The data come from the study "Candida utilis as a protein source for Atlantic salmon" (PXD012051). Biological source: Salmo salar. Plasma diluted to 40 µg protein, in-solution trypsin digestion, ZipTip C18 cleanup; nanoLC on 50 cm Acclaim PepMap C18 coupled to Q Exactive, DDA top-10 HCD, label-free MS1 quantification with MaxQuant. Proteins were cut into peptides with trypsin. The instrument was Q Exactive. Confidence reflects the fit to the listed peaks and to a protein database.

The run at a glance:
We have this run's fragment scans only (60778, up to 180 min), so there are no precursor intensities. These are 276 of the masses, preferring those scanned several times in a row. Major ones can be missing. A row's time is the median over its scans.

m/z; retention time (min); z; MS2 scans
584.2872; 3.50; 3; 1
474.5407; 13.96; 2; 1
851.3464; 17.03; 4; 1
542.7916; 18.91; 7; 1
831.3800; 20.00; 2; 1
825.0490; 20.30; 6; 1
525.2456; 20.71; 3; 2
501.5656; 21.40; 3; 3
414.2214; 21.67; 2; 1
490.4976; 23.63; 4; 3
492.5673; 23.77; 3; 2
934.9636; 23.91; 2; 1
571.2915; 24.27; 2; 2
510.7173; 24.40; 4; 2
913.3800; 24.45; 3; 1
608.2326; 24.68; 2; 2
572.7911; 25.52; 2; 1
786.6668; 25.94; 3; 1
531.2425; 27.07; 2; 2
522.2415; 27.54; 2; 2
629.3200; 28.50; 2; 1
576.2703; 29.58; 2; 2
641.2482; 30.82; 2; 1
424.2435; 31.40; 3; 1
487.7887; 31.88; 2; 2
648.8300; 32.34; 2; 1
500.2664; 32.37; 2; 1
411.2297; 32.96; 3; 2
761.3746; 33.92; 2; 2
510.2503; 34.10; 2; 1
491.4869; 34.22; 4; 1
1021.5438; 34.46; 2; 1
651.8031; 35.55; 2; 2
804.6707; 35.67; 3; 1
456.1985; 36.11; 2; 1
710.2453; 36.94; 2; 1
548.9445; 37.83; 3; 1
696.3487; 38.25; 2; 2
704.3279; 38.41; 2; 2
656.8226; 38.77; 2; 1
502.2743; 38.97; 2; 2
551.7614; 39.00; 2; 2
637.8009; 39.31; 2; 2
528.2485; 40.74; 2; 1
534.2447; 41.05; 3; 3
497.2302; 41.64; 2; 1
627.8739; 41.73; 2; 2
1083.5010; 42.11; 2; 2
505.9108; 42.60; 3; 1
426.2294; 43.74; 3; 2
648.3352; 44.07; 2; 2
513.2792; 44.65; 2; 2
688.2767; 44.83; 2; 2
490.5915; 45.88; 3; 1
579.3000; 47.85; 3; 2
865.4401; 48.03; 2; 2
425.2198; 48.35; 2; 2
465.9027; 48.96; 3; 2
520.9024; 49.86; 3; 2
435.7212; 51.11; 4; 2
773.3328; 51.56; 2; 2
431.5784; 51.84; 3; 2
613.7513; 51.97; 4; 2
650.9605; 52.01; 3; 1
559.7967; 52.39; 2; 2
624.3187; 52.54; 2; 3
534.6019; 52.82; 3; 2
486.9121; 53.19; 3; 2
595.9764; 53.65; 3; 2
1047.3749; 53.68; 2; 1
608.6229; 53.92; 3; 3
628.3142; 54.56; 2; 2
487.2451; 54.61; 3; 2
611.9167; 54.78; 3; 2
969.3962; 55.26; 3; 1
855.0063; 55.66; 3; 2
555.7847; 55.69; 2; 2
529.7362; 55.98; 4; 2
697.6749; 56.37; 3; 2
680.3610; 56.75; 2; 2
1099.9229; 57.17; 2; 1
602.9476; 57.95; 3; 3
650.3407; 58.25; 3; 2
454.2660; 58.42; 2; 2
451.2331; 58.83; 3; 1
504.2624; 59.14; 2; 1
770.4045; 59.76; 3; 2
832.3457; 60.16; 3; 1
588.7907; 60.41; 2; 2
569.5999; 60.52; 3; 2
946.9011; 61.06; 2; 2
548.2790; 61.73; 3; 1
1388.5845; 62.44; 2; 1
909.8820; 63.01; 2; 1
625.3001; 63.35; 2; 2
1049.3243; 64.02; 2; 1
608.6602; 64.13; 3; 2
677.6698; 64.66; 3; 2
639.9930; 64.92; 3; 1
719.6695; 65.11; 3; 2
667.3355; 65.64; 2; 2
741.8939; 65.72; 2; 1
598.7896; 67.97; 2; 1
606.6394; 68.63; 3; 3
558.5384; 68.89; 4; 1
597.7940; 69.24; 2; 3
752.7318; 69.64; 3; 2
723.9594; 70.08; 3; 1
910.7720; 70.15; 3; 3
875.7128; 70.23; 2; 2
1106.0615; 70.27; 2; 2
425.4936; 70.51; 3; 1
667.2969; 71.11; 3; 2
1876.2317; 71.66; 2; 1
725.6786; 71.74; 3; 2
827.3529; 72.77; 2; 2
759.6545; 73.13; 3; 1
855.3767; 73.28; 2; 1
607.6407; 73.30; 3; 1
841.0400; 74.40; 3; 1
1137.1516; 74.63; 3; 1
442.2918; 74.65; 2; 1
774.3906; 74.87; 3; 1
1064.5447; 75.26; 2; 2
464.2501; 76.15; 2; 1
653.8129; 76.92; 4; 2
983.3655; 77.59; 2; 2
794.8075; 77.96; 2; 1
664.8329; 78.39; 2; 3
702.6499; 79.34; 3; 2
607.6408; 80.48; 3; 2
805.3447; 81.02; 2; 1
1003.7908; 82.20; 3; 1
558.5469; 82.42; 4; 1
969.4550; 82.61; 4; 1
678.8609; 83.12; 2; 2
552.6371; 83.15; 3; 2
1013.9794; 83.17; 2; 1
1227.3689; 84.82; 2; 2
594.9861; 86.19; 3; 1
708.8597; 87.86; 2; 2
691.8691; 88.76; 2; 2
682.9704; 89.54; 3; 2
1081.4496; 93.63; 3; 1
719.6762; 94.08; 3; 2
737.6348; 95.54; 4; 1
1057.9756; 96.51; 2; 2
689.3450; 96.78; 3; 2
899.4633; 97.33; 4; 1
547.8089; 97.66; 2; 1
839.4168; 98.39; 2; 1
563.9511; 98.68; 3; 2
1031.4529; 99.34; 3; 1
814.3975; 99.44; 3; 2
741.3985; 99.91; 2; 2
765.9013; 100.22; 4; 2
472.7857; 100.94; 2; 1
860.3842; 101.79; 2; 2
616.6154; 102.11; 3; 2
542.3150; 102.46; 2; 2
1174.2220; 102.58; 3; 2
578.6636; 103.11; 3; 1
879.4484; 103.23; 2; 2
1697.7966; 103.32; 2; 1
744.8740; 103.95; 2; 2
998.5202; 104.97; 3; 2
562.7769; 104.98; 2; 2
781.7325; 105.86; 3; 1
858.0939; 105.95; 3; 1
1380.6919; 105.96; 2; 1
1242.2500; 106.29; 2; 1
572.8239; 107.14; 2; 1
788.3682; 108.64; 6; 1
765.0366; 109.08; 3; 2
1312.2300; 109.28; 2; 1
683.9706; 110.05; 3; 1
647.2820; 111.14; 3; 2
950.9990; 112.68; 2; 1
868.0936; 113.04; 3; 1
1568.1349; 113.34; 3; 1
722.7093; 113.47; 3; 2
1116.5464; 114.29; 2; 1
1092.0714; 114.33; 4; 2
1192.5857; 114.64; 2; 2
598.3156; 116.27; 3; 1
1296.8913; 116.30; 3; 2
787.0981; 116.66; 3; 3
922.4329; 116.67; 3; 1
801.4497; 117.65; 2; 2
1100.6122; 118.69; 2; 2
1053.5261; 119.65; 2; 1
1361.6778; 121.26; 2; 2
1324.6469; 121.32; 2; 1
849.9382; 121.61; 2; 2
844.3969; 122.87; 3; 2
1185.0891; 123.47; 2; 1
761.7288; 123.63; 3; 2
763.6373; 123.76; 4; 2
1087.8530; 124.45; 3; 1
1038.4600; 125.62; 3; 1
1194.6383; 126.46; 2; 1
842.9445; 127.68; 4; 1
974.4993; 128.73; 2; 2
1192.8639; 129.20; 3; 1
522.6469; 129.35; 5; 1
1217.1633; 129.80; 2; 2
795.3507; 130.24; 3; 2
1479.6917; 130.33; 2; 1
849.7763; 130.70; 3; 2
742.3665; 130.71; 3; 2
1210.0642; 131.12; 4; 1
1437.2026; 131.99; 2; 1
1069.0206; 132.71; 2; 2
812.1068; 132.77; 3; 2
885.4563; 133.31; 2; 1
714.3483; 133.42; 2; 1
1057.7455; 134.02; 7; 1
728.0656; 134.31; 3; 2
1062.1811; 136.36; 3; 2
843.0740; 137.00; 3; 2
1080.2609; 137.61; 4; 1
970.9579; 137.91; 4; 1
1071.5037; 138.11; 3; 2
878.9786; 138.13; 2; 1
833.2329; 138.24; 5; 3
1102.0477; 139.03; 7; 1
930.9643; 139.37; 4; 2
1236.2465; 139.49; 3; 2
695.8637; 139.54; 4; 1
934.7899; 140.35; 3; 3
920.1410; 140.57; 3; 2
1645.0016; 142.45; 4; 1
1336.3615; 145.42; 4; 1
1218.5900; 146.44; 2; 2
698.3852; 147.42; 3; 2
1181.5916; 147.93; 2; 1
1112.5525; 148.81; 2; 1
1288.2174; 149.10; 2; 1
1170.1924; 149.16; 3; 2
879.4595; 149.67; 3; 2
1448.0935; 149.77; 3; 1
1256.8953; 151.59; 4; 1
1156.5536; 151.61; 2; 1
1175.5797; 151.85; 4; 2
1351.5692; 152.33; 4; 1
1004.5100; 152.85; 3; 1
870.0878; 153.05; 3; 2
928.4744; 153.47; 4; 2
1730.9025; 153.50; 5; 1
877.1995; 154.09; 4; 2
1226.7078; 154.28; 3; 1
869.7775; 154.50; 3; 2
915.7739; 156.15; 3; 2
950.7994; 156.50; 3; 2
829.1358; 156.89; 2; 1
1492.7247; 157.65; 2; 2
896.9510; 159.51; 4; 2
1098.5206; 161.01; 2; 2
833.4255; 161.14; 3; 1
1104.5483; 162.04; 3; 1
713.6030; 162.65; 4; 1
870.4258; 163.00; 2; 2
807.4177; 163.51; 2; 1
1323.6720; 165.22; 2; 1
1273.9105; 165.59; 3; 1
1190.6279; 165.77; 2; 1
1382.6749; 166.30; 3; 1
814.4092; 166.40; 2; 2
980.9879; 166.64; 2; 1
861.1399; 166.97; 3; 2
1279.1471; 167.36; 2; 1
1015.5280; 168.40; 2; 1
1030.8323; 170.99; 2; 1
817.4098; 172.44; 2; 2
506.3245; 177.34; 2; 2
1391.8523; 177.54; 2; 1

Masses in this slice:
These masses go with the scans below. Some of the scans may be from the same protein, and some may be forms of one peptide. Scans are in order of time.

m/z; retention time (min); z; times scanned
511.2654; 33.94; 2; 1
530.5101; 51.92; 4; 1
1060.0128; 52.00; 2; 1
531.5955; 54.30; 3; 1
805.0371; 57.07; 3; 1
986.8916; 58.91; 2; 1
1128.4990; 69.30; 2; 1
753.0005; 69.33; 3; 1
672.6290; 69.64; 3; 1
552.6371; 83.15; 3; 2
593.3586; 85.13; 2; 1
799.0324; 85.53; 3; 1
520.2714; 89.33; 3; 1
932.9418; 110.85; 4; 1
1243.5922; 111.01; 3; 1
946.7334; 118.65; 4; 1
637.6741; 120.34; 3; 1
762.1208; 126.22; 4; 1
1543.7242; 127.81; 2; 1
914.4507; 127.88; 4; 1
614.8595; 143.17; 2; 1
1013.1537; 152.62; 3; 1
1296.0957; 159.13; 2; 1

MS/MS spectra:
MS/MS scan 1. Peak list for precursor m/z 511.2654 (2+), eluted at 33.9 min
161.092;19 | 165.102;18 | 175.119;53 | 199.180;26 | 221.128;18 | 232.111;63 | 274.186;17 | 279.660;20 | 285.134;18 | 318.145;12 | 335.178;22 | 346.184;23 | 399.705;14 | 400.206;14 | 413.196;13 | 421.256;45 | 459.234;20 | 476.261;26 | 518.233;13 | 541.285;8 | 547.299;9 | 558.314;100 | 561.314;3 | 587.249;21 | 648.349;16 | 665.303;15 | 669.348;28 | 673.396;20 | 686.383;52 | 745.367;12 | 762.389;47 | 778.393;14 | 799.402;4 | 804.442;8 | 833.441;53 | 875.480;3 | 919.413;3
Putative peptide: STFQHFVR
Conf.: very strong, 99%
Matched peaks: 175.119: y1 +R | 274.186: y2 +V | 421.256: y3 +F | 558.314: y4 +H | 279.660: y4^2 | 833.441: y6 +FQ | 541.285: y4-NH3 | 669.348: y5-NH3 | 335.178: y5-NH3^2 | 459.234: y7-NH3^2 | 318.145: b3-H2O | 161.092: a2 | 285.134: internal-HF | 413.196: internal-FQH
Probable co-eluting peptide: C(cam)VNTAPGFR [z=2] - 476.261: y4 | 547.299: y5 | 648.349: y6 | 762.389: y7

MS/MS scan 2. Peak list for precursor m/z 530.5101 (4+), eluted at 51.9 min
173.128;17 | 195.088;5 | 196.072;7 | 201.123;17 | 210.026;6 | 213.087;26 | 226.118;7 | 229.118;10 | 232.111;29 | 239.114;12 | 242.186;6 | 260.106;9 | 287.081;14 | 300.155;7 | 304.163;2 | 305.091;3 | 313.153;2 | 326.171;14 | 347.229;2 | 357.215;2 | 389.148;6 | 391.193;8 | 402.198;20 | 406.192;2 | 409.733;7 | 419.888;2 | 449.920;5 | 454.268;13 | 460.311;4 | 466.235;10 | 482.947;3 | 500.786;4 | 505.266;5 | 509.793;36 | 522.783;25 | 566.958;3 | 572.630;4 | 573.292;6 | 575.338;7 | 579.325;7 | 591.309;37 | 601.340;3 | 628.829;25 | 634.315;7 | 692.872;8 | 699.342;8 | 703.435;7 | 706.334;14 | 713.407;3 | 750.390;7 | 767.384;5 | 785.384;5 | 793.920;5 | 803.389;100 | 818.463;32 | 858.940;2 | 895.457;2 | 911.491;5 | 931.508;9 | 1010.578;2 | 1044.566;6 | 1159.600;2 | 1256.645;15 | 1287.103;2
Putative peptide: GSC(cam)VEAMKPDIKPDSLSER
Conf.: very strong, 99%
Matched peaks: 304.163: y2 +ER | 391.193: y3 +S | 591.309: y5 +SL | 706.334: y6 +D | 803.389: y7 +P | 402.198: y7^2 | 1044.566: y9 +IK | 522.783: y9^2 | 1159.600: y10 +D | 1256.645: y11 +P | 628.829: y11^2 | 692.872: y12^2 +K | 793.920: y14^2 +AM | 572.630: y15^3 +E | 305.091: b3 +GSC(cam) | 573.292: y5-H2O | 785.384: y7-H2O | 287.081: b3-H2O | 173.128: internal-SL-CO | 201.123: internal-SL | 213.087: internal-PD | 229.118: internal-VE | 232.111: internal-C(cam)V-CO | 242.186: internal-IK | 260.106: internal-C(cam)V | 300.155: internal-VEA | 326.171: internal-PDI | 357.215: internal-DIK | 389.148: internal-C(cam)VE | 454.268: internal-KPDI

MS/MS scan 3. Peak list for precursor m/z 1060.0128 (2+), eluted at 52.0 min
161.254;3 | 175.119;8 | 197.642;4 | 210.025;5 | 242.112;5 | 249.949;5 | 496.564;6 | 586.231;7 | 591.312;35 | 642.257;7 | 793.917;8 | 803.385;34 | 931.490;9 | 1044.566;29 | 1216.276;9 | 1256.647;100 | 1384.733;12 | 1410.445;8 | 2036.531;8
Same neutral mass as scan 2, at another charge and at about the same time. Recurring here: that scan's y5, y7, y9, y11 and y14^2.
Putative peptide: GSC(cam)VEAMKPDIKPDSLSER
Conf.: strong, 90%
Matched peaks: 175.119: y1 +R | 591.312: y5 | 803.385: y7 +PD | 931.490: y8 +K | 1044.566: y9 +I | 1256.647: y11 +PD | 1384.733: y12 +K | 793.917: y14^2 +AM | 586.231: b6-H2O

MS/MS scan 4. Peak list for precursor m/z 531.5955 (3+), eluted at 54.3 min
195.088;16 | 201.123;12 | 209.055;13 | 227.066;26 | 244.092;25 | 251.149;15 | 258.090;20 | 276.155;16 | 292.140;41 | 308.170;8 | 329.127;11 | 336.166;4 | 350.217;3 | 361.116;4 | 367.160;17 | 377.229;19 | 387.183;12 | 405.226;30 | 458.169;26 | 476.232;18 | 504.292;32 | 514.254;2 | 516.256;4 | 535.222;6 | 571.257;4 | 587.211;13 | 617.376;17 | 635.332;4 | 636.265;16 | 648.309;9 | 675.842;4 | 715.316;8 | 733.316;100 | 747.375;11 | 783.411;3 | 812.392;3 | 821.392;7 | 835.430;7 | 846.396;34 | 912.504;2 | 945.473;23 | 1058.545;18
Putative peptide: DQPGHLVLPC(cam)AEEK
Conf.: very strong, 99%
Matched peaks: 276.155: y2 +EK | 476.232: y4 +AE | 636.265: y5 +C(cam) | 733.316: y6 +P | 367.160: y6^2 | 846.396: y7 +L | 945.473: y8 +V | 1058.545: y9 +L | 244.092: b2 +DQ | 535.222: b5 +PGH | 648.309: b6 +L | 747.375: b7 +V | 387.183: y3-H2O | 715.316: y6-H2O | 227.066: b2-NH3 | 195.088: internal-GH | 251.149: internal-HL | 258.090: internal-PC(cam) | 292.140: internal-PGH | 308.170: internal-GHL | 329.127: internal-PC(cam)A | 350.217: internal-HLV | 361.116: internal-C(cam)AE | 405.226: internal-PGHL | 458.169: internal-PC(cam)AE | 504.292: internal-PGHLV | 587.211: internal-PC(cam)AEE | 617.376: internal-PGHLVL

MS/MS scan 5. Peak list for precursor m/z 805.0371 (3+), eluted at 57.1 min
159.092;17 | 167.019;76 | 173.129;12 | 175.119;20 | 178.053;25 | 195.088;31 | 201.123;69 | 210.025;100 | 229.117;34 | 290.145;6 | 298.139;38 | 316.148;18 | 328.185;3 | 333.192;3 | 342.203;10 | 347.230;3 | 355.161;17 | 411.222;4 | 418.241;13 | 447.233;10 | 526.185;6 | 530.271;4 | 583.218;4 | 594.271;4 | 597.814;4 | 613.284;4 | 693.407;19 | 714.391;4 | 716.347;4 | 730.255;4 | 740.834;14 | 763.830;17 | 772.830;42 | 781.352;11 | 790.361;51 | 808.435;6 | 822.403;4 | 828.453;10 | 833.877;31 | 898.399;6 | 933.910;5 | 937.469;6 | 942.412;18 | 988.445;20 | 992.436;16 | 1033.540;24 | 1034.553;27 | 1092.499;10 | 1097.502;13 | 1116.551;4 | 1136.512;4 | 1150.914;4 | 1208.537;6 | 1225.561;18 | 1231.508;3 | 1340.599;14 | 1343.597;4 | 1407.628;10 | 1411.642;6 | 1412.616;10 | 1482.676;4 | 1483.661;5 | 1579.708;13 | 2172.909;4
Putative peptide: DLSLTSESPAADQC(cam)EDFKKDR selected as M+1
Conf.: very strong, 99%
Matched peaks: 175.119: y1 +R | 290.145: y2 +D | 418.241: y3 +K | 693.407: y5 +FK | 808.435: y6 +D | 937.469: y7 +E | 1097.502: y8 +C(cam) | 1225.561: y9 +Q | 613.284: y9^2 | 1340.599: y10 +D | 1411.642: y11 +A | 1482.676: y12 +A | 1579.708: y13 +P | 790.361: y13^2 | 833.877: y14^2 +S | 898.399: y15^2 +E | 992.436: y17^2 +TS | 1092.499: y19^2 +SL | 229.117: b2 +DL | 316.148: b3 +S | 1208.537: y9-NH3 | 781.352: y13-H2O^2 | 298.139: b3-H2O | 411.222: b4-H2O | 201.123: a2 | 355.161: internal-PAAD

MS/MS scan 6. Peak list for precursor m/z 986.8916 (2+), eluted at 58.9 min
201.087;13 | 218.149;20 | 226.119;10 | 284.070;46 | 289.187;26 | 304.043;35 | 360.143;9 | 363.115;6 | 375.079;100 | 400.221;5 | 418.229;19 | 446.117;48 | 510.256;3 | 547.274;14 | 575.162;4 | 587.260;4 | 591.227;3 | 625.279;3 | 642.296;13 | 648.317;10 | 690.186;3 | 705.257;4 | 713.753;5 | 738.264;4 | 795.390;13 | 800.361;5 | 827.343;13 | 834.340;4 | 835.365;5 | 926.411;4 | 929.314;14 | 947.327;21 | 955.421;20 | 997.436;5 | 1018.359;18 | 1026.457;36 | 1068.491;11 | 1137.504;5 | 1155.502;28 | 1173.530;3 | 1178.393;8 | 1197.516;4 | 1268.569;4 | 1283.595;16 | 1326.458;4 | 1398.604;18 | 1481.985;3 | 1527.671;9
Putative peptide: C(pyrocam)C(cam)AAEDKEAC(cam)FTEEAAK
Conf.: strong, 90%
Matched peaks: 218.149: y2 +AK | 289.187: y3 +A | 418.229: y4 +E | 547.274: y5 +E | 648.317: y6 +T | 795.390: y7 +F | 955.421: y8 +C(cam) | 1026.457: y9 +A | 1155.502: y10 +E | 1283.595: y11 +K | 642.296: y11^2 | 1398.604: y12 +D | 1527.671: y13 +E | 835.365: y15^2 +AA | 304.043: b2 +C(pyrocam)C(cam) | 375.079: b3 +A | 446.117: b4 +A | 575.162: b5 +E | 690.186: b6 +D | 947.327: b8 +KE | 1018.359: b9 +A | 1178.393: b10 +C(cam) | 713.753: b12^2 +FT | 400.221: y4-H2O | 1137.504: y10-H2O | 929.314: b8-H2O | 201.087: internal-AE | 360.143: internal-TEE

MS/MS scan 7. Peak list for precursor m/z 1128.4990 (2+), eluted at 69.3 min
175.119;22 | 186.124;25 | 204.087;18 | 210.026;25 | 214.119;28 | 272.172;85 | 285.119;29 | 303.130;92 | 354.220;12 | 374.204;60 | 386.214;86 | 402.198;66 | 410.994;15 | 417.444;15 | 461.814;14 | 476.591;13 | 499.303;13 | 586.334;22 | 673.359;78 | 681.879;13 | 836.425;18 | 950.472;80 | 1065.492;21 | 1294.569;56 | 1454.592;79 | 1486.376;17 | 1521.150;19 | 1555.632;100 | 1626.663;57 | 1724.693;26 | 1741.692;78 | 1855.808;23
Putative peptide: STNVLDATC(cam)NDDNYSSINPR
Conf.: very strong, 99%
Matched peaks: 175.119: y1 +R | 272.172: y2 +P | 386.214: y3 +N | 499.303: y4 +I | 586.334: y5 +S | 673.359: y6 +S | 836.425: y7 +Y | 950.472: y8 +N | 1065.492: y9 +D | 1294.569: y11 +ND | 1454.592: y12 +C(cam) | 1555.632: y13 +T | 1626.663: y14 +A | 1741.692: y15 +D | 303.130: b3 +STN | 402.198: b4 +V | 1724.693: y15-NH3 | 285.119: b3-H2O | 374.204: a4 | 186.124: internal-NV-CO | 214.119: internal-NV

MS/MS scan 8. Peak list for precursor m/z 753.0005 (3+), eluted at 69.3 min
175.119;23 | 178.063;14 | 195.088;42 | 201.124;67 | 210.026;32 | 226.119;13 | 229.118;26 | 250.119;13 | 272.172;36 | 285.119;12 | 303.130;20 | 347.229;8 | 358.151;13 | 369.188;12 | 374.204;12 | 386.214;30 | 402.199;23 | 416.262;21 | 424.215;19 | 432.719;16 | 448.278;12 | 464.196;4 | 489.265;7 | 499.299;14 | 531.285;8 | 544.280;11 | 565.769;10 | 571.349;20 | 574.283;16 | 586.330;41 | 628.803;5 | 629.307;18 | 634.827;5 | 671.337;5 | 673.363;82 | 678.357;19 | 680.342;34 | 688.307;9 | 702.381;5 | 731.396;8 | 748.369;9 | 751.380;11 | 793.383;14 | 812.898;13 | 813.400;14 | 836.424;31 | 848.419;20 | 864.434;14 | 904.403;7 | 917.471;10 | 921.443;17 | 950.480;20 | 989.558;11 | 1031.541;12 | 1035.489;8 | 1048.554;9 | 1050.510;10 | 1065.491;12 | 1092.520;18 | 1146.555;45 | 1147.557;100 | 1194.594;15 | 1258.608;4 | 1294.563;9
Putative peptide: STNVLDATC(cam)NDDNYSSINPR selected as M+1
Conf.: very strong, 99%
Matched peaks: 175.119: y1 +R | 272.172: y2 +P | 386.214: y3 +N | 499.299: y4 +I | 586.330: y5 +S | 673.363: y6 +S | 836.424: y7 +Y | 1065.491: y9 +DN | 1294.563: y11 +ND | 303.130: b3 +STN | 402.199: b4 +V | 369.188: y3-NH3 | 285.119: b3-H2O | 374.204: a4

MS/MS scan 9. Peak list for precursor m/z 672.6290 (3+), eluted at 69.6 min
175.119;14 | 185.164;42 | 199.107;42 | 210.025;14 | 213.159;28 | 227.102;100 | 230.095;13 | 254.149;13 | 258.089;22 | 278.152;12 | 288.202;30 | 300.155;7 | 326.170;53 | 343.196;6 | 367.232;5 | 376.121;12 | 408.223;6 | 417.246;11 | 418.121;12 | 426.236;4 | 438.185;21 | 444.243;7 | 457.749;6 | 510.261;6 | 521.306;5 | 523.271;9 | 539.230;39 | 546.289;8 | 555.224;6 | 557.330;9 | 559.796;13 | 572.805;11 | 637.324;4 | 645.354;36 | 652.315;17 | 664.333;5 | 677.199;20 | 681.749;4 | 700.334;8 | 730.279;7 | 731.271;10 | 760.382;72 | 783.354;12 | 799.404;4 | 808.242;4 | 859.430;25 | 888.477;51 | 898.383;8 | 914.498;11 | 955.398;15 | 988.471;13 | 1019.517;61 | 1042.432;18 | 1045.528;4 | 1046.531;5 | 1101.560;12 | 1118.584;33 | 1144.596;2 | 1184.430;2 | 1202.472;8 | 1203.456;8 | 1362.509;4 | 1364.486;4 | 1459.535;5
Putative peptide: IVATTAPC(cam)C(cam)SGDMITC(cam)MK
Conf.: very strong, 99%
Matched peaks: 278.152: y2 +MK | 438.185: y3 +C(cam) | 539.230: y4 +T | 652.315: y5 +I | 783.354: y6 +M | 898.383: y7 +D | 955.398: y8 +G | 1042.432: y9 +S | 1202.472: y10 +C(cam) | 1362.509: y11 +C(cam) | 681.749: y11^2 | 1459.535: y12 +P | 730.279: y12^2 | 213.159: b2 +IV | 557.330: b6 | 367.232: b4-H2O | 185.164: a2 | 418.121: internal-PC(cam)C(cam) | 677.199: internal-PC(cam)C(cam)SGD

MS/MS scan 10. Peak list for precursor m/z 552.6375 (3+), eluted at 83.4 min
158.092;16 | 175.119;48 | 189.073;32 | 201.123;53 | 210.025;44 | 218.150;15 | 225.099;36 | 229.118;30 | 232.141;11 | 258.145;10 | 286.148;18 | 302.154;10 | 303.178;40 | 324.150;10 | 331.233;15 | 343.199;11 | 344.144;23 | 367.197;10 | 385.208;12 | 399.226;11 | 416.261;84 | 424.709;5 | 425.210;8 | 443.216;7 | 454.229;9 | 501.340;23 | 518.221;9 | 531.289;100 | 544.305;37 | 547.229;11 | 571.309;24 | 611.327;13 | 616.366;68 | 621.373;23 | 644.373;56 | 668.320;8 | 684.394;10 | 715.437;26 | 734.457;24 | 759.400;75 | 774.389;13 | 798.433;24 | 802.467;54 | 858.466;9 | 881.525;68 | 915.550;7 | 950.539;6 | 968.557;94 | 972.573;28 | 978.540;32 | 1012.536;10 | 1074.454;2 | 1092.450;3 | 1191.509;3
Putative peptide: VKDIDLNVDIDIAGR
Conf.: very strong, 99%
Matched peaks: 175.119: y1 +R | 232.141: y2 +G | 303.178: y3 +A | 416.261: y4 +I | 531.289: y5 +D | 644.373: y6 +I | 759.400: y7 +D | 858.466: y8 +V | 343.199: b3 +VKD | 571.309: b5 +ID | 684.394: b6 +L | 798.433: b7 +N | 1012.536: b9 +VD | 158.092: y1-NH3 | 286.148: y3-NH3 | 344.144: internal-DID | 443.216: internal-VDID

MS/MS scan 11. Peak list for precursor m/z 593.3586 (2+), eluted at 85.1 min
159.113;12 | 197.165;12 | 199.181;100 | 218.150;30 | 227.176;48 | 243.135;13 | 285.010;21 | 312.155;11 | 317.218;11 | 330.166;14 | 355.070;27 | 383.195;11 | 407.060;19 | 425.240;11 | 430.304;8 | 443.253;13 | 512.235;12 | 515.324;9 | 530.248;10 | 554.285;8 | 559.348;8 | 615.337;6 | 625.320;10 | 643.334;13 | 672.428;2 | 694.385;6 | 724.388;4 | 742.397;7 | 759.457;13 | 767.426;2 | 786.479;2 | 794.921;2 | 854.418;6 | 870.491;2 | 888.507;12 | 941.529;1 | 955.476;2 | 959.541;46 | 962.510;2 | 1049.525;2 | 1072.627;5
Putative peptide: LLAESIELVKA
Conf.: very strong, 99%
Matched peaks: 218.150: y2 +KA | 317.218: y3 +V | 430.304: y4 +L | 559.348: y5 +E | 672.428: y6 +I | 759.457: y7 +S | 888.507: y8 +E | 959.541: y9 +A | 1072.627: y10 +L | 227.176: b2 +LL | 870.491: y8-H2O | 941.529: y9-H2O | 199.181: a2 | 243.135: internal-IE | 312.155: internal-ESI-H2O | 330.166: internal-ESI | 443.253: internal-SIEL

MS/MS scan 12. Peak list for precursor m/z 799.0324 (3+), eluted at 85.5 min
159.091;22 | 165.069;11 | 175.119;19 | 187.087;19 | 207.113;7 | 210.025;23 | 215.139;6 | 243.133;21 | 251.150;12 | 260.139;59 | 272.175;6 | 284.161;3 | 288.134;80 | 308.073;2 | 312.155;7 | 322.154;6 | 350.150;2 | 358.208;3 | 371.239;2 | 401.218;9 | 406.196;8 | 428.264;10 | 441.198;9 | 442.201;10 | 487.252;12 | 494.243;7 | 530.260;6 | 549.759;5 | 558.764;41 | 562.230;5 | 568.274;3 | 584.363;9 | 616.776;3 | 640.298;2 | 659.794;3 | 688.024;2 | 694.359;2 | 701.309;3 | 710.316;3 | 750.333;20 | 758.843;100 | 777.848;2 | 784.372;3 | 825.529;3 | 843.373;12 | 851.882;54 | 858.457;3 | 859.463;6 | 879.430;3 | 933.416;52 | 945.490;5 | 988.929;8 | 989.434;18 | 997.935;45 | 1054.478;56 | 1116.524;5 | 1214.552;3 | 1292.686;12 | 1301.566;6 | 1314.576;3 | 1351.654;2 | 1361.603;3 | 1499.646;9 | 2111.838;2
Putative peptide: TWIEYWPTSDEC(cam)NERGPVR
Conf.: very strong, 99%
Matched peaks: 175.119: y1 +R | 371.239: y3 +PV | 428.264: y4 +G | 584.363: y5 +R | 494.243: y8^2 +C(cam)NE | 1116.524: y9 +E | 558.764: y9^2 | 659.794: y11^2 +SD | 710.316: y12^2 +T | 758.843: y13^2 +P | 851.882: y14^2 +W | 933.416: y15^2 +Y | 997.935: y16^2 +E | 1054.478: y17^2 +I | 288.134: b2 +TW | 401.218: b3 +I | 530.260: b4 +E | 549.759: y9-H2O^2 | 701.309: y12-H2O^2 | 1499.646: y13-NH3 | 750.333: y13-NH3^2 | 843.373: y14-NH3^2 | 988.929: y16-H2O^2 | 260.139: a2 | 215.139: internal-IE-CO | 243.133: internal-IE | 322.154: internal-YW-CO | 350.150: internal-YW | 406.196: internal-IEY | 159.091: imm W

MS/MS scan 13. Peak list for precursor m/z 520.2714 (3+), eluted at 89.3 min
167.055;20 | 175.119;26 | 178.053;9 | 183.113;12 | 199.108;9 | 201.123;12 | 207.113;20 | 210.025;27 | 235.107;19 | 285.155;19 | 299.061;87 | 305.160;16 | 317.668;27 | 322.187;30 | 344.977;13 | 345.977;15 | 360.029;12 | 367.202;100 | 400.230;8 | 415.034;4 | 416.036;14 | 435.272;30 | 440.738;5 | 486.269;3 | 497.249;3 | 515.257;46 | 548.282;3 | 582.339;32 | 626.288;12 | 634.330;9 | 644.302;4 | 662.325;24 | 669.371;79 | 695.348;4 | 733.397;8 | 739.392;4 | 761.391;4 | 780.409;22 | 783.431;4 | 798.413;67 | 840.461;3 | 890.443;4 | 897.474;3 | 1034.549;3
Putative peptide: DRKDFVESFIFR
Conf.: very strong, 99%
Matched peaks: 175.119: y1 +R | 322.187: y2 +F | 435.272: y3 +I | 582.339: y4 +F | 669.371: y5 +S | 798.413: y6 +E | 897.474: y7 +V | 400.230: b3 +DRK | 515.257: b4 +D | 662.325: b5 +F | 761.391: b6 +V | 890.443: b7 +E | 305.160: y2-NH3 | 780.409: y6-H2O | 497.249: b4-H2O | 634.330: a5 | 733.397: a6 | 207.113: internal-SF-CO | 235.107: internal-SF

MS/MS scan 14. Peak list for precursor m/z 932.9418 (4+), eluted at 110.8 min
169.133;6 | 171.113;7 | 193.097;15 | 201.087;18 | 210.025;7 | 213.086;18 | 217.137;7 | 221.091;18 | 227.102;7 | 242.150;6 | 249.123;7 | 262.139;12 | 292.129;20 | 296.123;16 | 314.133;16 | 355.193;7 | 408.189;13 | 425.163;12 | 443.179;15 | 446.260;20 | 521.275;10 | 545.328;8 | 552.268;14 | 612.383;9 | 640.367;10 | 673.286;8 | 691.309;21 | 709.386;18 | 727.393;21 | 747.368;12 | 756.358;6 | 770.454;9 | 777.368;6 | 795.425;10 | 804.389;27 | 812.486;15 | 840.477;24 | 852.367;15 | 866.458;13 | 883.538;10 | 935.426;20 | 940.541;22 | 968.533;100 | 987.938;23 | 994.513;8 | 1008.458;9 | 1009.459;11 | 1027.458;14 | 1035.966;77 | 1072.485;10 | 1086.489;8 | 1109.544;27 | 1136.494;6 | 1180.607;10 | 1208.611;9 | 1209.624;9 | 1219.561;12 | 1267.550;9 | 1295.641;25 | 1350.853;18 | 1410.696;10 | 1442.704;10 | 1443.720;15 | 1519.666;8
Putative peptide: RPC(cam)ILSIQPDTEFTPPELDANDFHMGPELC(cam)TK
Conf.: very strong, 99%
Matched peaks: 408.189: y3 +C(cam)TK | 521.275: y4 +L | 747.368: y6 +PE | 804.389: y7 +G | 935.426: y8 +M | 1072.485: y9 +H | 1219.561: y10 +F | 1519.666: y13 +AND | 1035.966: y18^2 | 1086.489: y19^2 +T | 640.367: b5 | 727.393: b6 +S | 840.477: b7 +I | 968.533: b8 +Q | 1180.607: b10 +PD | 1410.696: b12 +TE | 1027.458: y18-NH3^2 | 709.386: b6-H2O | 355.193: b6-H2O^2 | 940.541: a8 | 213.086: internal-PD | 227.102: internal-PE | 242.150: internal-IQ | 249.123: internal-FT | 296.123: internal-PDT-H2O | 314.133: internal-PDT | 443.179: internal-PDTE | 552.268: internal-PPELD
Probable co-eluting peptide: GYAEFSVDQASYVALDK [z=2] - 221.091: b2 | 262.139: y2 | 292.129: b3 | 446.260: y4 | 545.328: y5 | 795.425: y7 | 866.458: y8 | 994.513: y9 | 1109.544: y10 | 1208.611: y11 | 1295.641: y12

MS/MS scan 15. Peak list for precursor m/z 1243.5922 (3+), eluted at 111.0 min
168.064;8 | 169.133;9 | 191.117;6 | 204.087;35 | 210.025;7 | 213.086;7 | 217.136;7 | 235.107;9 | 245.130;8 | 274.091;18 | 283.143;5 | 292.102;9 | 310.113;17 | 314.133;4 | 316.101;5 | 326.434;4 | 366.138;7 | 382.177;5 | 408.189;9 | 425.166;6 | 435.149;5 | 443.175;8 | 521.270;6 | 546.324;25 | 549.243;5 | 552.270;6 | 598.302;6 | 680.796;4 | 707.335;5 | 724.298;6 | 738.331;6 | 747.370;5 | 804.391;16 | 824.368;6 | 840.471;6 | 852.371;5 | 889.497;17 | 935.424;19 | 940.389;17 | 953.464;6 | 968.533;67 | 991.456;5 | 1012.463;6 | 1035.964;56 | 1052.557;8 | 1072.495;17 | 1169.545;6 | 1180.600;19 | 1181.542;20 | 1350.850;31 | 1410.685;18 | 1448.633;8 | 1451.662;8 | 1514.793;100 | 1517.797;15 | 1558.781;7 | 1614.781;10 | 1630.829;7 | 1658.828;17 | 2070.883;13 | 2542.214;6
The same neutral mass as scan 14, in a different charge state and at about the same time. Shared peaks include that scan's b12, y3, y4, y6, y7, y8, y9 and y18^2.
Putative peptide: RPC(cam)ILSIQPDTEFTPPELDANDFHMGPELC(cam)TK
Conf.: strong, 90%
Matched peaks: 408.189: y3 +C(cam)TK | 521.270: y4 +L | 747.370: y6 +PE | 804.391: y7 +G | 935.424: y8 +M | 1072.495: y9 +H | 1448.633: y12 +NDF | 1035.964: y18^2 | 840.471: b7 | 968.533: b8 +Q | 1180.600: b10 +PD | 1410.685: b12 +TE | 1658.828: b14 +FT | 1630.829: a14 | 314.133: internal-PDT | 443.175: internal-PDTE

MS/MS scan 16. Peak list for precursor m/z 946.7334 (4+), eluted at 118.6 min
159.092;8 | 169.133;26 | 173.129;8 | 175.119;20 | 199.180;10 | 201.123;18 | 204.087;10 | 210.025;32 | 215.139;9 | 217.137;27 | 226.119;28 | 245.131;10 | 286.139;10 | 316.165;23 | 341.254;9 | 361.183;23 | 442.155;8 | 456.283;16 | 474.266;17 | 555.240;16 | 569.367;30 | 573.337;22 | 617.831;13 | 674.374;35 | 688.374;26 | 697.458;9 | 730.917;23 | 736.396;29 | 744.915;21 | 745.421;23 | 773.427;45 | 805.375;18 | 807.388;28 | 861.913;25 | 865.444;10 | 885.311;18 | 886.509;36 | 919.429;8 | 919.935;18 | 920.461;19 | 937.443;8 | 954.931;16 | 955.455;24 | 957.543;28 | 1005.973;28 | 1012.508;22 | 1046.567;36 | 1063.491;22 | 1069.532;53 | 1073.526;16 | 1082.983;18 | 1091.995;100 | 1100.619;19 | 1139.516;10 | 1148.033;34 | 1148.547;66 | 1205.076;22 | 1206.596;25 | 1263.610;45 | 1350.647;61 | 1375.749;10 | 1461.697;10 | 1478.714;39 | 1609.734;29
Putative peptide: KVLDLKEGESYLLIGDTADLMQSGHGFEYVLGER selected as M+1
Conf.: very strong, 99%
Matched peaks: 175.119: y1 +R | 361.183: y3 +GE | 474.266: y4 +L | 573.337: y5 +V | 736.396: y6 +Y | 865.444: y7 +E | 1012.508: y8 +F | 1069.532: y9 +G | 1206.596: y10 +H | 1263.610: y11 +G | 1350.647: y12 +S | 1478.714: y13 +Q | 1609.734: y14 +M | 805.375: y14^2 | 861.913: y15^2 +L | 919.429: y16^2 +D | 954.931: y17^2 +A | 1148.033: y21^2 | 341.254: b3 +KVL | 456.283: b4 +D | 569.367: b5 +L | 697.458: b6 +K | 1375.749: b12 | 688.374: b12^2 | 744.915: b13^2 +L | 1461.697: y13-NH3 | 1082.983: y20-NH3^2 | 1139.516: y21-NH3^2 | 217.137: internal-LM-CO | 245.131: internal-LM | 286.139: internal-IGD | 745.421: b13^2 iso1 | 919.935: y16^2 iso1

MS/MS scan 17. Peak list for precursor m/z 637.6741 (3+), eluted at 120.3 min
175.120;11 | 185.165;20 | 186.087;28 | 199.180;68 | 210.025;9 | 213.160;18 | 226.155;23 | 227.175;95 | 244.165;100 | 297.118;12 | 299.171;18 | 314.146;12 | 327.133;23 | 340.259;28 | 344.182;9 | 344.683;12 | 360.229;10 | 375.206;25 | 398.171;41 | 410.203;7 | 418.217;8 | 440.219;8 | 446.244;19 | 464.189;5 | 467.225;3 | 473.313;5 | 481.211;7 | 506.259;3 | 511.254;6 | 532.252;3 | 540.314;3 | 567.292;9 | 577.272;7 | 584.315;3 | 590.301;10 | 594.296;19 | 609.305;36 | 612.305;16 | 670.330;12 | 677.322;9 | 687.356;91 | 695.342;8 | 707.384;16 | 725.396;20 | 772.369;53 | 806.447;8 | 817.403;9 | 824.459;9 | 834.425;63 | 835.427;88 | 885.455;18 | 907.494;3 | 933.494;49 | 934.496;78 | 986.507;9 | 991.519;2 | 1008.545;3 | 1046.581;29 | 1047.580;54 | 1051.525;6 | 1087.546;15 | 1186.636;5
Putative peptide: GAGQGQLLVTTLYYAMPK
Conf.: very strong, 99%
Matched peaks: 244.165: y2 +PK | 375.206: y3 +M | 446.244: y4 +A | 609.305: y5 +Y | 772.369: y6 +Y | 885.455: y7 +L | 986.507: y8 +T | 1087.546: y9 +T | 186.087: b3 +GAG | 314.146: b4 +Q | 612.305: b7 +GQL | 725.396: b8 +L | 824.459: b9 +V | 226.155: y2-H2O | 297.118: b4-NH3 | 481.211: b6-H2O | 594.296: b7-H2O | 707.384: b8-H2O | 806.447: b9-H2O | 907.494: b10-H2O | 1008.545: b11-H2O | 584.315: a7 | 299.171: internal-GQL | 398.171: internal-YYA | 440.219: internal-LYY | 511.254: internal-LYYA
Probable co-eluting peptide: LLIVFPWTQR [z=2] - 175.120: y1 | 227.175: b2 | 340.259: b3 | 590.301: y4 | 687.356: y5 | 834.425: y6 | 933.494: y7 | 1046.581: y8

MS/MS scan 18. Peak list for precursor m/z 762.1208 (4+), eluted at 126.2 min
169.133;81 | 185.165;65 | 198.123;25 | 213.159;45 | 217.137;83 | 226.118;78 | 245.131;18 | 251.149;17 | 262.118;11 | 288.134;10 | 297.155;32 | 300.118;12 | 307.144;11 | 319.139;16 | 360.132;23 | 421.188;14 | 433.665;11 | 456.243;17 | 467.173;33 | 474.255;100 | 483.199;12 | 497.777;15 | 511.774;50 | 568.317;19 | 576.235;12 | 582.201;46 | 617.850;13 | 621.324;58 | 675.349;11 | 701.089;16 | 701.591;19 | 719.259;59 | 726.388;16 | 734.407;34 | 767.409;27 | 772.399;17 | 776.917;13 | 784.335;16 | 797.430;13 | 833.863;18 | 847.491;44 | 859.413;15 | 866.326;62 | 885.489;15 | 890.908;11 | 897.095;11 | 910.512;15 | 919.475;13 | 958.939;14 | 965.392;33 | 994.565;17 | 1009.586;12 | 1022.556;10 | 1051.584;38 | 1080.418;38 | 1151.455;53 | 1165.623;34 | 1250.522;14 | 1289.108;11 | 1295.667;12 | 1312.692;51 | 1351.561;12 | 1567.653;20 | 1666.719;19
Putative peptide: IMPQASFLQLHIVSETVADVFHDC(cam)C(cam)K
Conf.: very strong, 99%
Matched peaks: 307.144: y2 +C(cam)K | 467.173: y3 +C(cam) | 582.201: y4 +D | 719.259: y5 +H | 360.132: y5^2 | 866.326: y6 +F | 433.665: y6^2 | 965.392: y7 +V | 483.199: y7^2 | 1080.418: y8 +D | 1151.455: y9 +A | 576.235: y9^2 | 1250.522: y10 +V | 1351.561: y11 +T | 1567.653: y13 +SE | 784.335: y13^2 | 1666.719: y14 +V | 833.863: y14^2 | 958.939: y16^2 +HI | 859.413: y22^3 | 701.089: y24^4 +PQ | 245.131: b2 +IM | 217.137: a2 | 297.155: internal-PQA

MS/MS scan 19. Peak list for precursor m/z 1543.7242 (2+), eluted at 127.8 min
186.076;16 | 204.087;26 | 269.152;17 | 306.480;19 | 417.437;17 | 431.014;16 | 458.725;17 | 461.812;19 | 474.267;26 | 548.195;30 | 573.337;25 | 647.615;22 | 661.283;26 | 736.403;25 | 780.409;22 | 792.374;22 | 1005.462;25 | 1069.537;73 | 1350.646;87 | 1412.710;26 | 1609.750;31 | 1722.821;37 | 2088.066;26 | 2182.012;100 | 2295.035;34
Putative peptide: EGESYLLIGDTADLMQSGHGFEYVLGER
Conf.: strong, 90%
Matched peaks: 474.267: y4 | 573.337: y5 +V | 736.403: y6 +Y | 1069.537: y9 +GFE | 1350.646: y12 +SGH | 1609.750: y14 +MQ | 1722.821: y15 +L | 1005.462: y18^2 +TAD | 2182.012: y20 +GD | 2295.035: y21 +I | 792.374: b7 | 548.195: b5-H2O | 661.283: b6-H2O

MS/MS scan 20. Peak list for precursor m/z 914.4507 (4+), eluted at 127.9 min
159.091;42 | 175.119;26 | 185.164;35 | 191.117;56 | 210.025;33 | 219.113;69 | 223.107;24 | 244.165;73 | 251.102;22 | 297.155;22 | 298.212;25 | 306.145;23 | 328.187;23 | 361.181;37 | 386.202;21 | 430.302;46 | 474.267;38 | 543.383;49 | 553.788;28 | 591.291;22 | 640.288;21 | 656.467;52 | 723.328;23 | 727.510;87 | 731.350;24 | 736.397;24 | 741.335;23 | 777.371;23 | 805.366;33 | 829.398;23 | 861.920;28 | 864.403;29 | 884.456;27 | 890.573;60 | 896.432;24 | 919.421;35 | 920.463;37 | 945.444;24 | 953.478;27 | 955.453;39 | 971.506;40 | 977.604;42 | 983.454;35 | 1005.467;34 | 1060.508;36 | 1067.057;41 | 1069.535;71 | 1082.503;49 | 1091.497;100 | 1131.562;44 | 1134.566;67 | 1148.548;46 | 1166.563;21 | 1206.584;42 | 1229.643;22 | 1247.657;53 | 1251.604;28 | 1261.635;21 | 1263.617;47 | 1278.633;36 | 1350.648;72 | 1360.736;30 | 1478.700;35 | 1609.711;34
Against scan 19, this peptide measures about 568.34 Da heavier. The peaks in common include scan 19's y4, y6, y9, y12 and y18^2. Shifted by that mass: scan 19's b7 to 1360.736 (b12 here).
Putative peptide: VLDLKEGESYLLIGDTADLMQSGHGFEYVLGER
Conf.: strong, 90%
Matched peaks: 175.119: y1 +R | 361.181: y3 +GE | 474.267: y4 +L | 736.397: y6 +YV | 1069.535: y9 +GFE | 1206.584: y10 +H | 1263.617: y11 +G | 1350.648: y12 +S | 1478.700: y13 +Q | 1609.711: y14 +M | 805.366: y14^2 | 861.920: y15^2 +L | 919.421: y16^2 +D | 1005.467: y18^2 +TA | 1091.497: y20^2 +GD | 328.187: b3 +VLD | 884.456: b8 | 971.506: b9 +S | 1134.566: b10 +Y | 1247.657: b11 +L | 1360.736: b12 +L | 731.350: y13-NH3^2 | 1082.503: y20-H2O^2 | 953.478: b9-H2O | 1229.643: b11-H2O | 185.164: a2 | 223.107: internal-SY-CO | 251.102: internal-SY

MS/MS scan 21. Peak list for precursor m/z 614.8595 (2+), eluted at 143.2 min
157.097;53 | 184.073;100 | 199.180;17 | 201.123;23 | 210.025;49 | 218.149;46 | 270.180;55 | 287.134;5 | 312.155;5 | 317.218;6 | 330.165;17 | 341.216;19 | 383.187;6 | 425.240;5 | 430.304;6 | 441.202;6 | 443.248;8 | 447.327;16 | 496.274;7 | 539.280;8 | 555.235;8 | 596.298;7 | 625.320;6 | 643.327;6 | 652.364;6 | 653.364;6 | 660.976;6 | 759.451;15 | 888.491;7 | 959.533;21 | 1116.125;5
Compared with scan 11, this peptide measures about 43.00 Da heavier. The peaks in common include scan 11's y2, y3, y4, y7, y8 and y9. Moved by the same mass: that scan's b2 to 270.180.
Putative peptide: (carb)-LLAESIELVKA
Conf.: strong, 90%
Matched peaks: 218.149: y2 +KA | 317.218: y3 +V | 430.304: y4 +L | 759.451: y7 +SIE | 888.491: y8 +E | 959.533: y9 +A | 157.097: b1 +(carb)-L | 270.180: b2 +L | 341.216: b3 +A | 201.123: y2-NH3 | 539.280: b5-H2O | 652.364: b6-H2O | 312.155: internal-ESI-H2O | 330.165: internal-ESI | 443.248: internal-SIEL

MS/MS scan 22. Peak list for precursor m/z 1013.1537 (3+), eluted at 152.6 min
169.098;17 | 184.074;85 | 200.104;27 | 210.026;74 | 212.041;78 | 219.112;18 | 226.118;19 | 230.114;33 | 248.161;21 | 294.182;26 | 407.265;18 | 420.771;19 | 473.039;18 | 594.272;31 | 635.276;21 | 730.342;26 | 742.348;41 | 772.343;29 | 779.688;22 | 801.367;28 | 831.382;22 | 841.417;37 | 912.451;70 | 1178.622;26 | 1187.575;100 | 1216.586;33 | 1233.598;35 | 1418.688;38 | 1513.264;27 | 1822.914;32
Putative peptide: QGFKGGDYSYTQATIMVFQAVAEYMTK selected as M+3
Conf.: weak, 60%
Matched peaks: 248.161: y2 +TK | 742.348: y6 | 841.417: y7 +V | 912.451: y8 +A | 1187.575: y10 +FQ

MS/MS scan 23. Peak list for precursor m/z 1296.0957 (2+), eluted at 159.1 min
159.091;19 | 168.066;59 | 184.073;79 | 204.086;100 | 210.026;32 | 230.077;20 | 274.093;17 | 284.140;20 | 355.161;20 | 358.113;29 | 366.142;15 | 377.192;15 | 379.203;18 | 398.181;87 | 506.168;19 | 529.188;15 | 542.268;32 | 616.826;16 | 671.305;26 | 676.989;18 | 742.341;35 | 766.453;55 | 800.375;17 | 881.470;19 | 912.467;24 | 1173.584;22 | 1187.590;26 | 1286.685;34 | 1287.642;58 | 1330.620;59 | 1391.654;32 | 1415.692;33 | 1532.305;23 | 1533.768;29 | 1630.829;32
Putative peptide: GGDYSYTQATIM(ox)VFQAVAEYMTK selected as M+1
Conf.: strong, 90%
Matched peaks: 379.203: y3 +MTK | 542.268: y4 +Y | 671.305: y5 +E | 742.341: y6 +A | 912.467: y8 +AV | 1187.590: y10 +FQ | 230.077: b3 +GGD | 1415.692: y12-H2O

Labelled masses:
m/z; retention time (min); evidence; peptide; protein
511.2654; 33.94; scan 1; STFQHFVR; Albumin 2-like (A0A1S3M7K5)
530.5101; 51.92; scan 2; GSC(cam)VEAMKPDIKPDSLSER; Albumin 2-like (A0A1S3M7K5)
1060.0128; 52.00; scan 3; GSC(cam)VEAMKPDIKPDSLSER; Albumin 2-like (A0A1S3M7K5)
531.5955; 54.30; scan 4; DQPGHLVLPC(cam)AEEK; Albumin 2-like (A0A1S3M7K5)
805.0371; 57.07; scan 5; DLSLTSESPAADQC(cam)EDFKKDR selected as M+1; Albumin 2-like (A0A1S3M7K5)
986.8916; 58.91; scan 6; C(pyrocam)C(cam)AAEDKEAC(cam)FTEEAAK; Albumin 2-like (A0A1S3M7K5)
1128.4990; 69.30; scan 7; STNVLDATC(cam)NDDNYSSINPR; Albumin 2-like (A0A1S3M7K5)
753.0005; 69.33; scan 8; STNVLDATC(cam)NDDNYSSINPR selected as M+1; Albumin 2-like (A0A1S3M7K5)
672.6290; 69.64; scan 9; IVATTAPC(cam)C(cam)SGDMITC(cam)MK; Albumin 2-like (A0A1S3M7K5)
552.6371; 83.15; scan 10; VKDIDLNVDIDIAGR; LOW QUALITY PROTEIN: complement C3 (A0A1S3PMF1)
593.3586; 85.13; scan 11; LLAESIELVKA; Albumin 2-like (A0A1S3M7K5)
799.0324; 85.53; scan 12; TWIEYWPTSDEC(cam)NERGPVR; LOW QUALITY PROTEIN: complement C3 (A0A1S3PMF1)
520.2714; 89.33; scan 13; DRKDFVESFIFR; Albumin 2-like (A0A1S3M7K5)
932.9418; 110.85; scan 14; RPC(cam)ILSIQPDTEFTPPELDANDFHMGPELC(cam)TK; Albumin 2-like (A0A1S3M7K5)
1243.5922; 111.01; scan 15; RPC(cam)ILSIQPDTEFTPPELDANDFHMGPELC(cam)TK; Albumin 2-like (A0A1S3M7K5)
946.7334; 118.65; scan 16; KVLDLKEGESYLLIGDTADLMQSGHGFEYVLGER selected as M+1; LOW QUALITY PROTEIN: complement C3 (A0A1S3PMF1)
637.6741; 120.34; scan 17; GAGQGQLLVTTLYYAMPK; LOW QUALITY PROTEIN: complement C3 (A0A1S3PMF1)
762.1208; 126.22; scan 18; IMPQASFLQLHIVSETVADVFHDC(cam)C(cam)K; Albumin 2-like (A0A1S3M7K5)
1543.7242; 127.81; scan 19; EGESYLLIGDTADLMQSGHGFEYVLGER; LOW QUALITY PROTEIN: complement C3 (A0A1S3PMF1)
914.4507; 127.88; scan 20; VLDLKEGESYLLIGDTADLMQSGHGFEYVLGER; LOW QUALITY PROTEIN: complement C3 (A0A1S3PMF1)
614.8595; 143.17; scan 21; (carb)-LLAESIELVKA; Albumin 2-like (A0A1S3M7K5)
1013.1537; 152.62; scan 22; QGFKGGDYSYTQATIMVFQAVAEYMTK selected as M+3 (uncertain); LOW QUALITY PROTEIN: complement C3 (A0A1S3PMF1), if the peptide is right
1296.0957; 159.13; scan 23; GGDYSYTQATIM(ox)VFQAVAEYMTK selected as M+1; LOW QUALITY PROTEIN: complement C3 (A0A1S3PMF1)

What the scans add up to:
- Scans 1, 2, 3, 4, 5, 6, 7, 8, 9, 11, 13, 14, 15, 18 and 21: 11 peptides of Albumin 2-like (LOC106570911, A0A1S3M7K5). These scans cover residues 127-157, 201-208, 256-273, 307-325, 436-495, 508-539 and 581-608 of its 608 residues.
- Scans 10, 12, 16, 17, 19, 20 and 23: 7 peptides of LOW QUALITY PROTEIN: complement C3 (LOC106586139, A0A1S3PMF1). These scans cover residues 1250-1272, 1276-1290, 1323-1340 and 1577-1629 of its 1649 residues. Scan 22 may belong here too.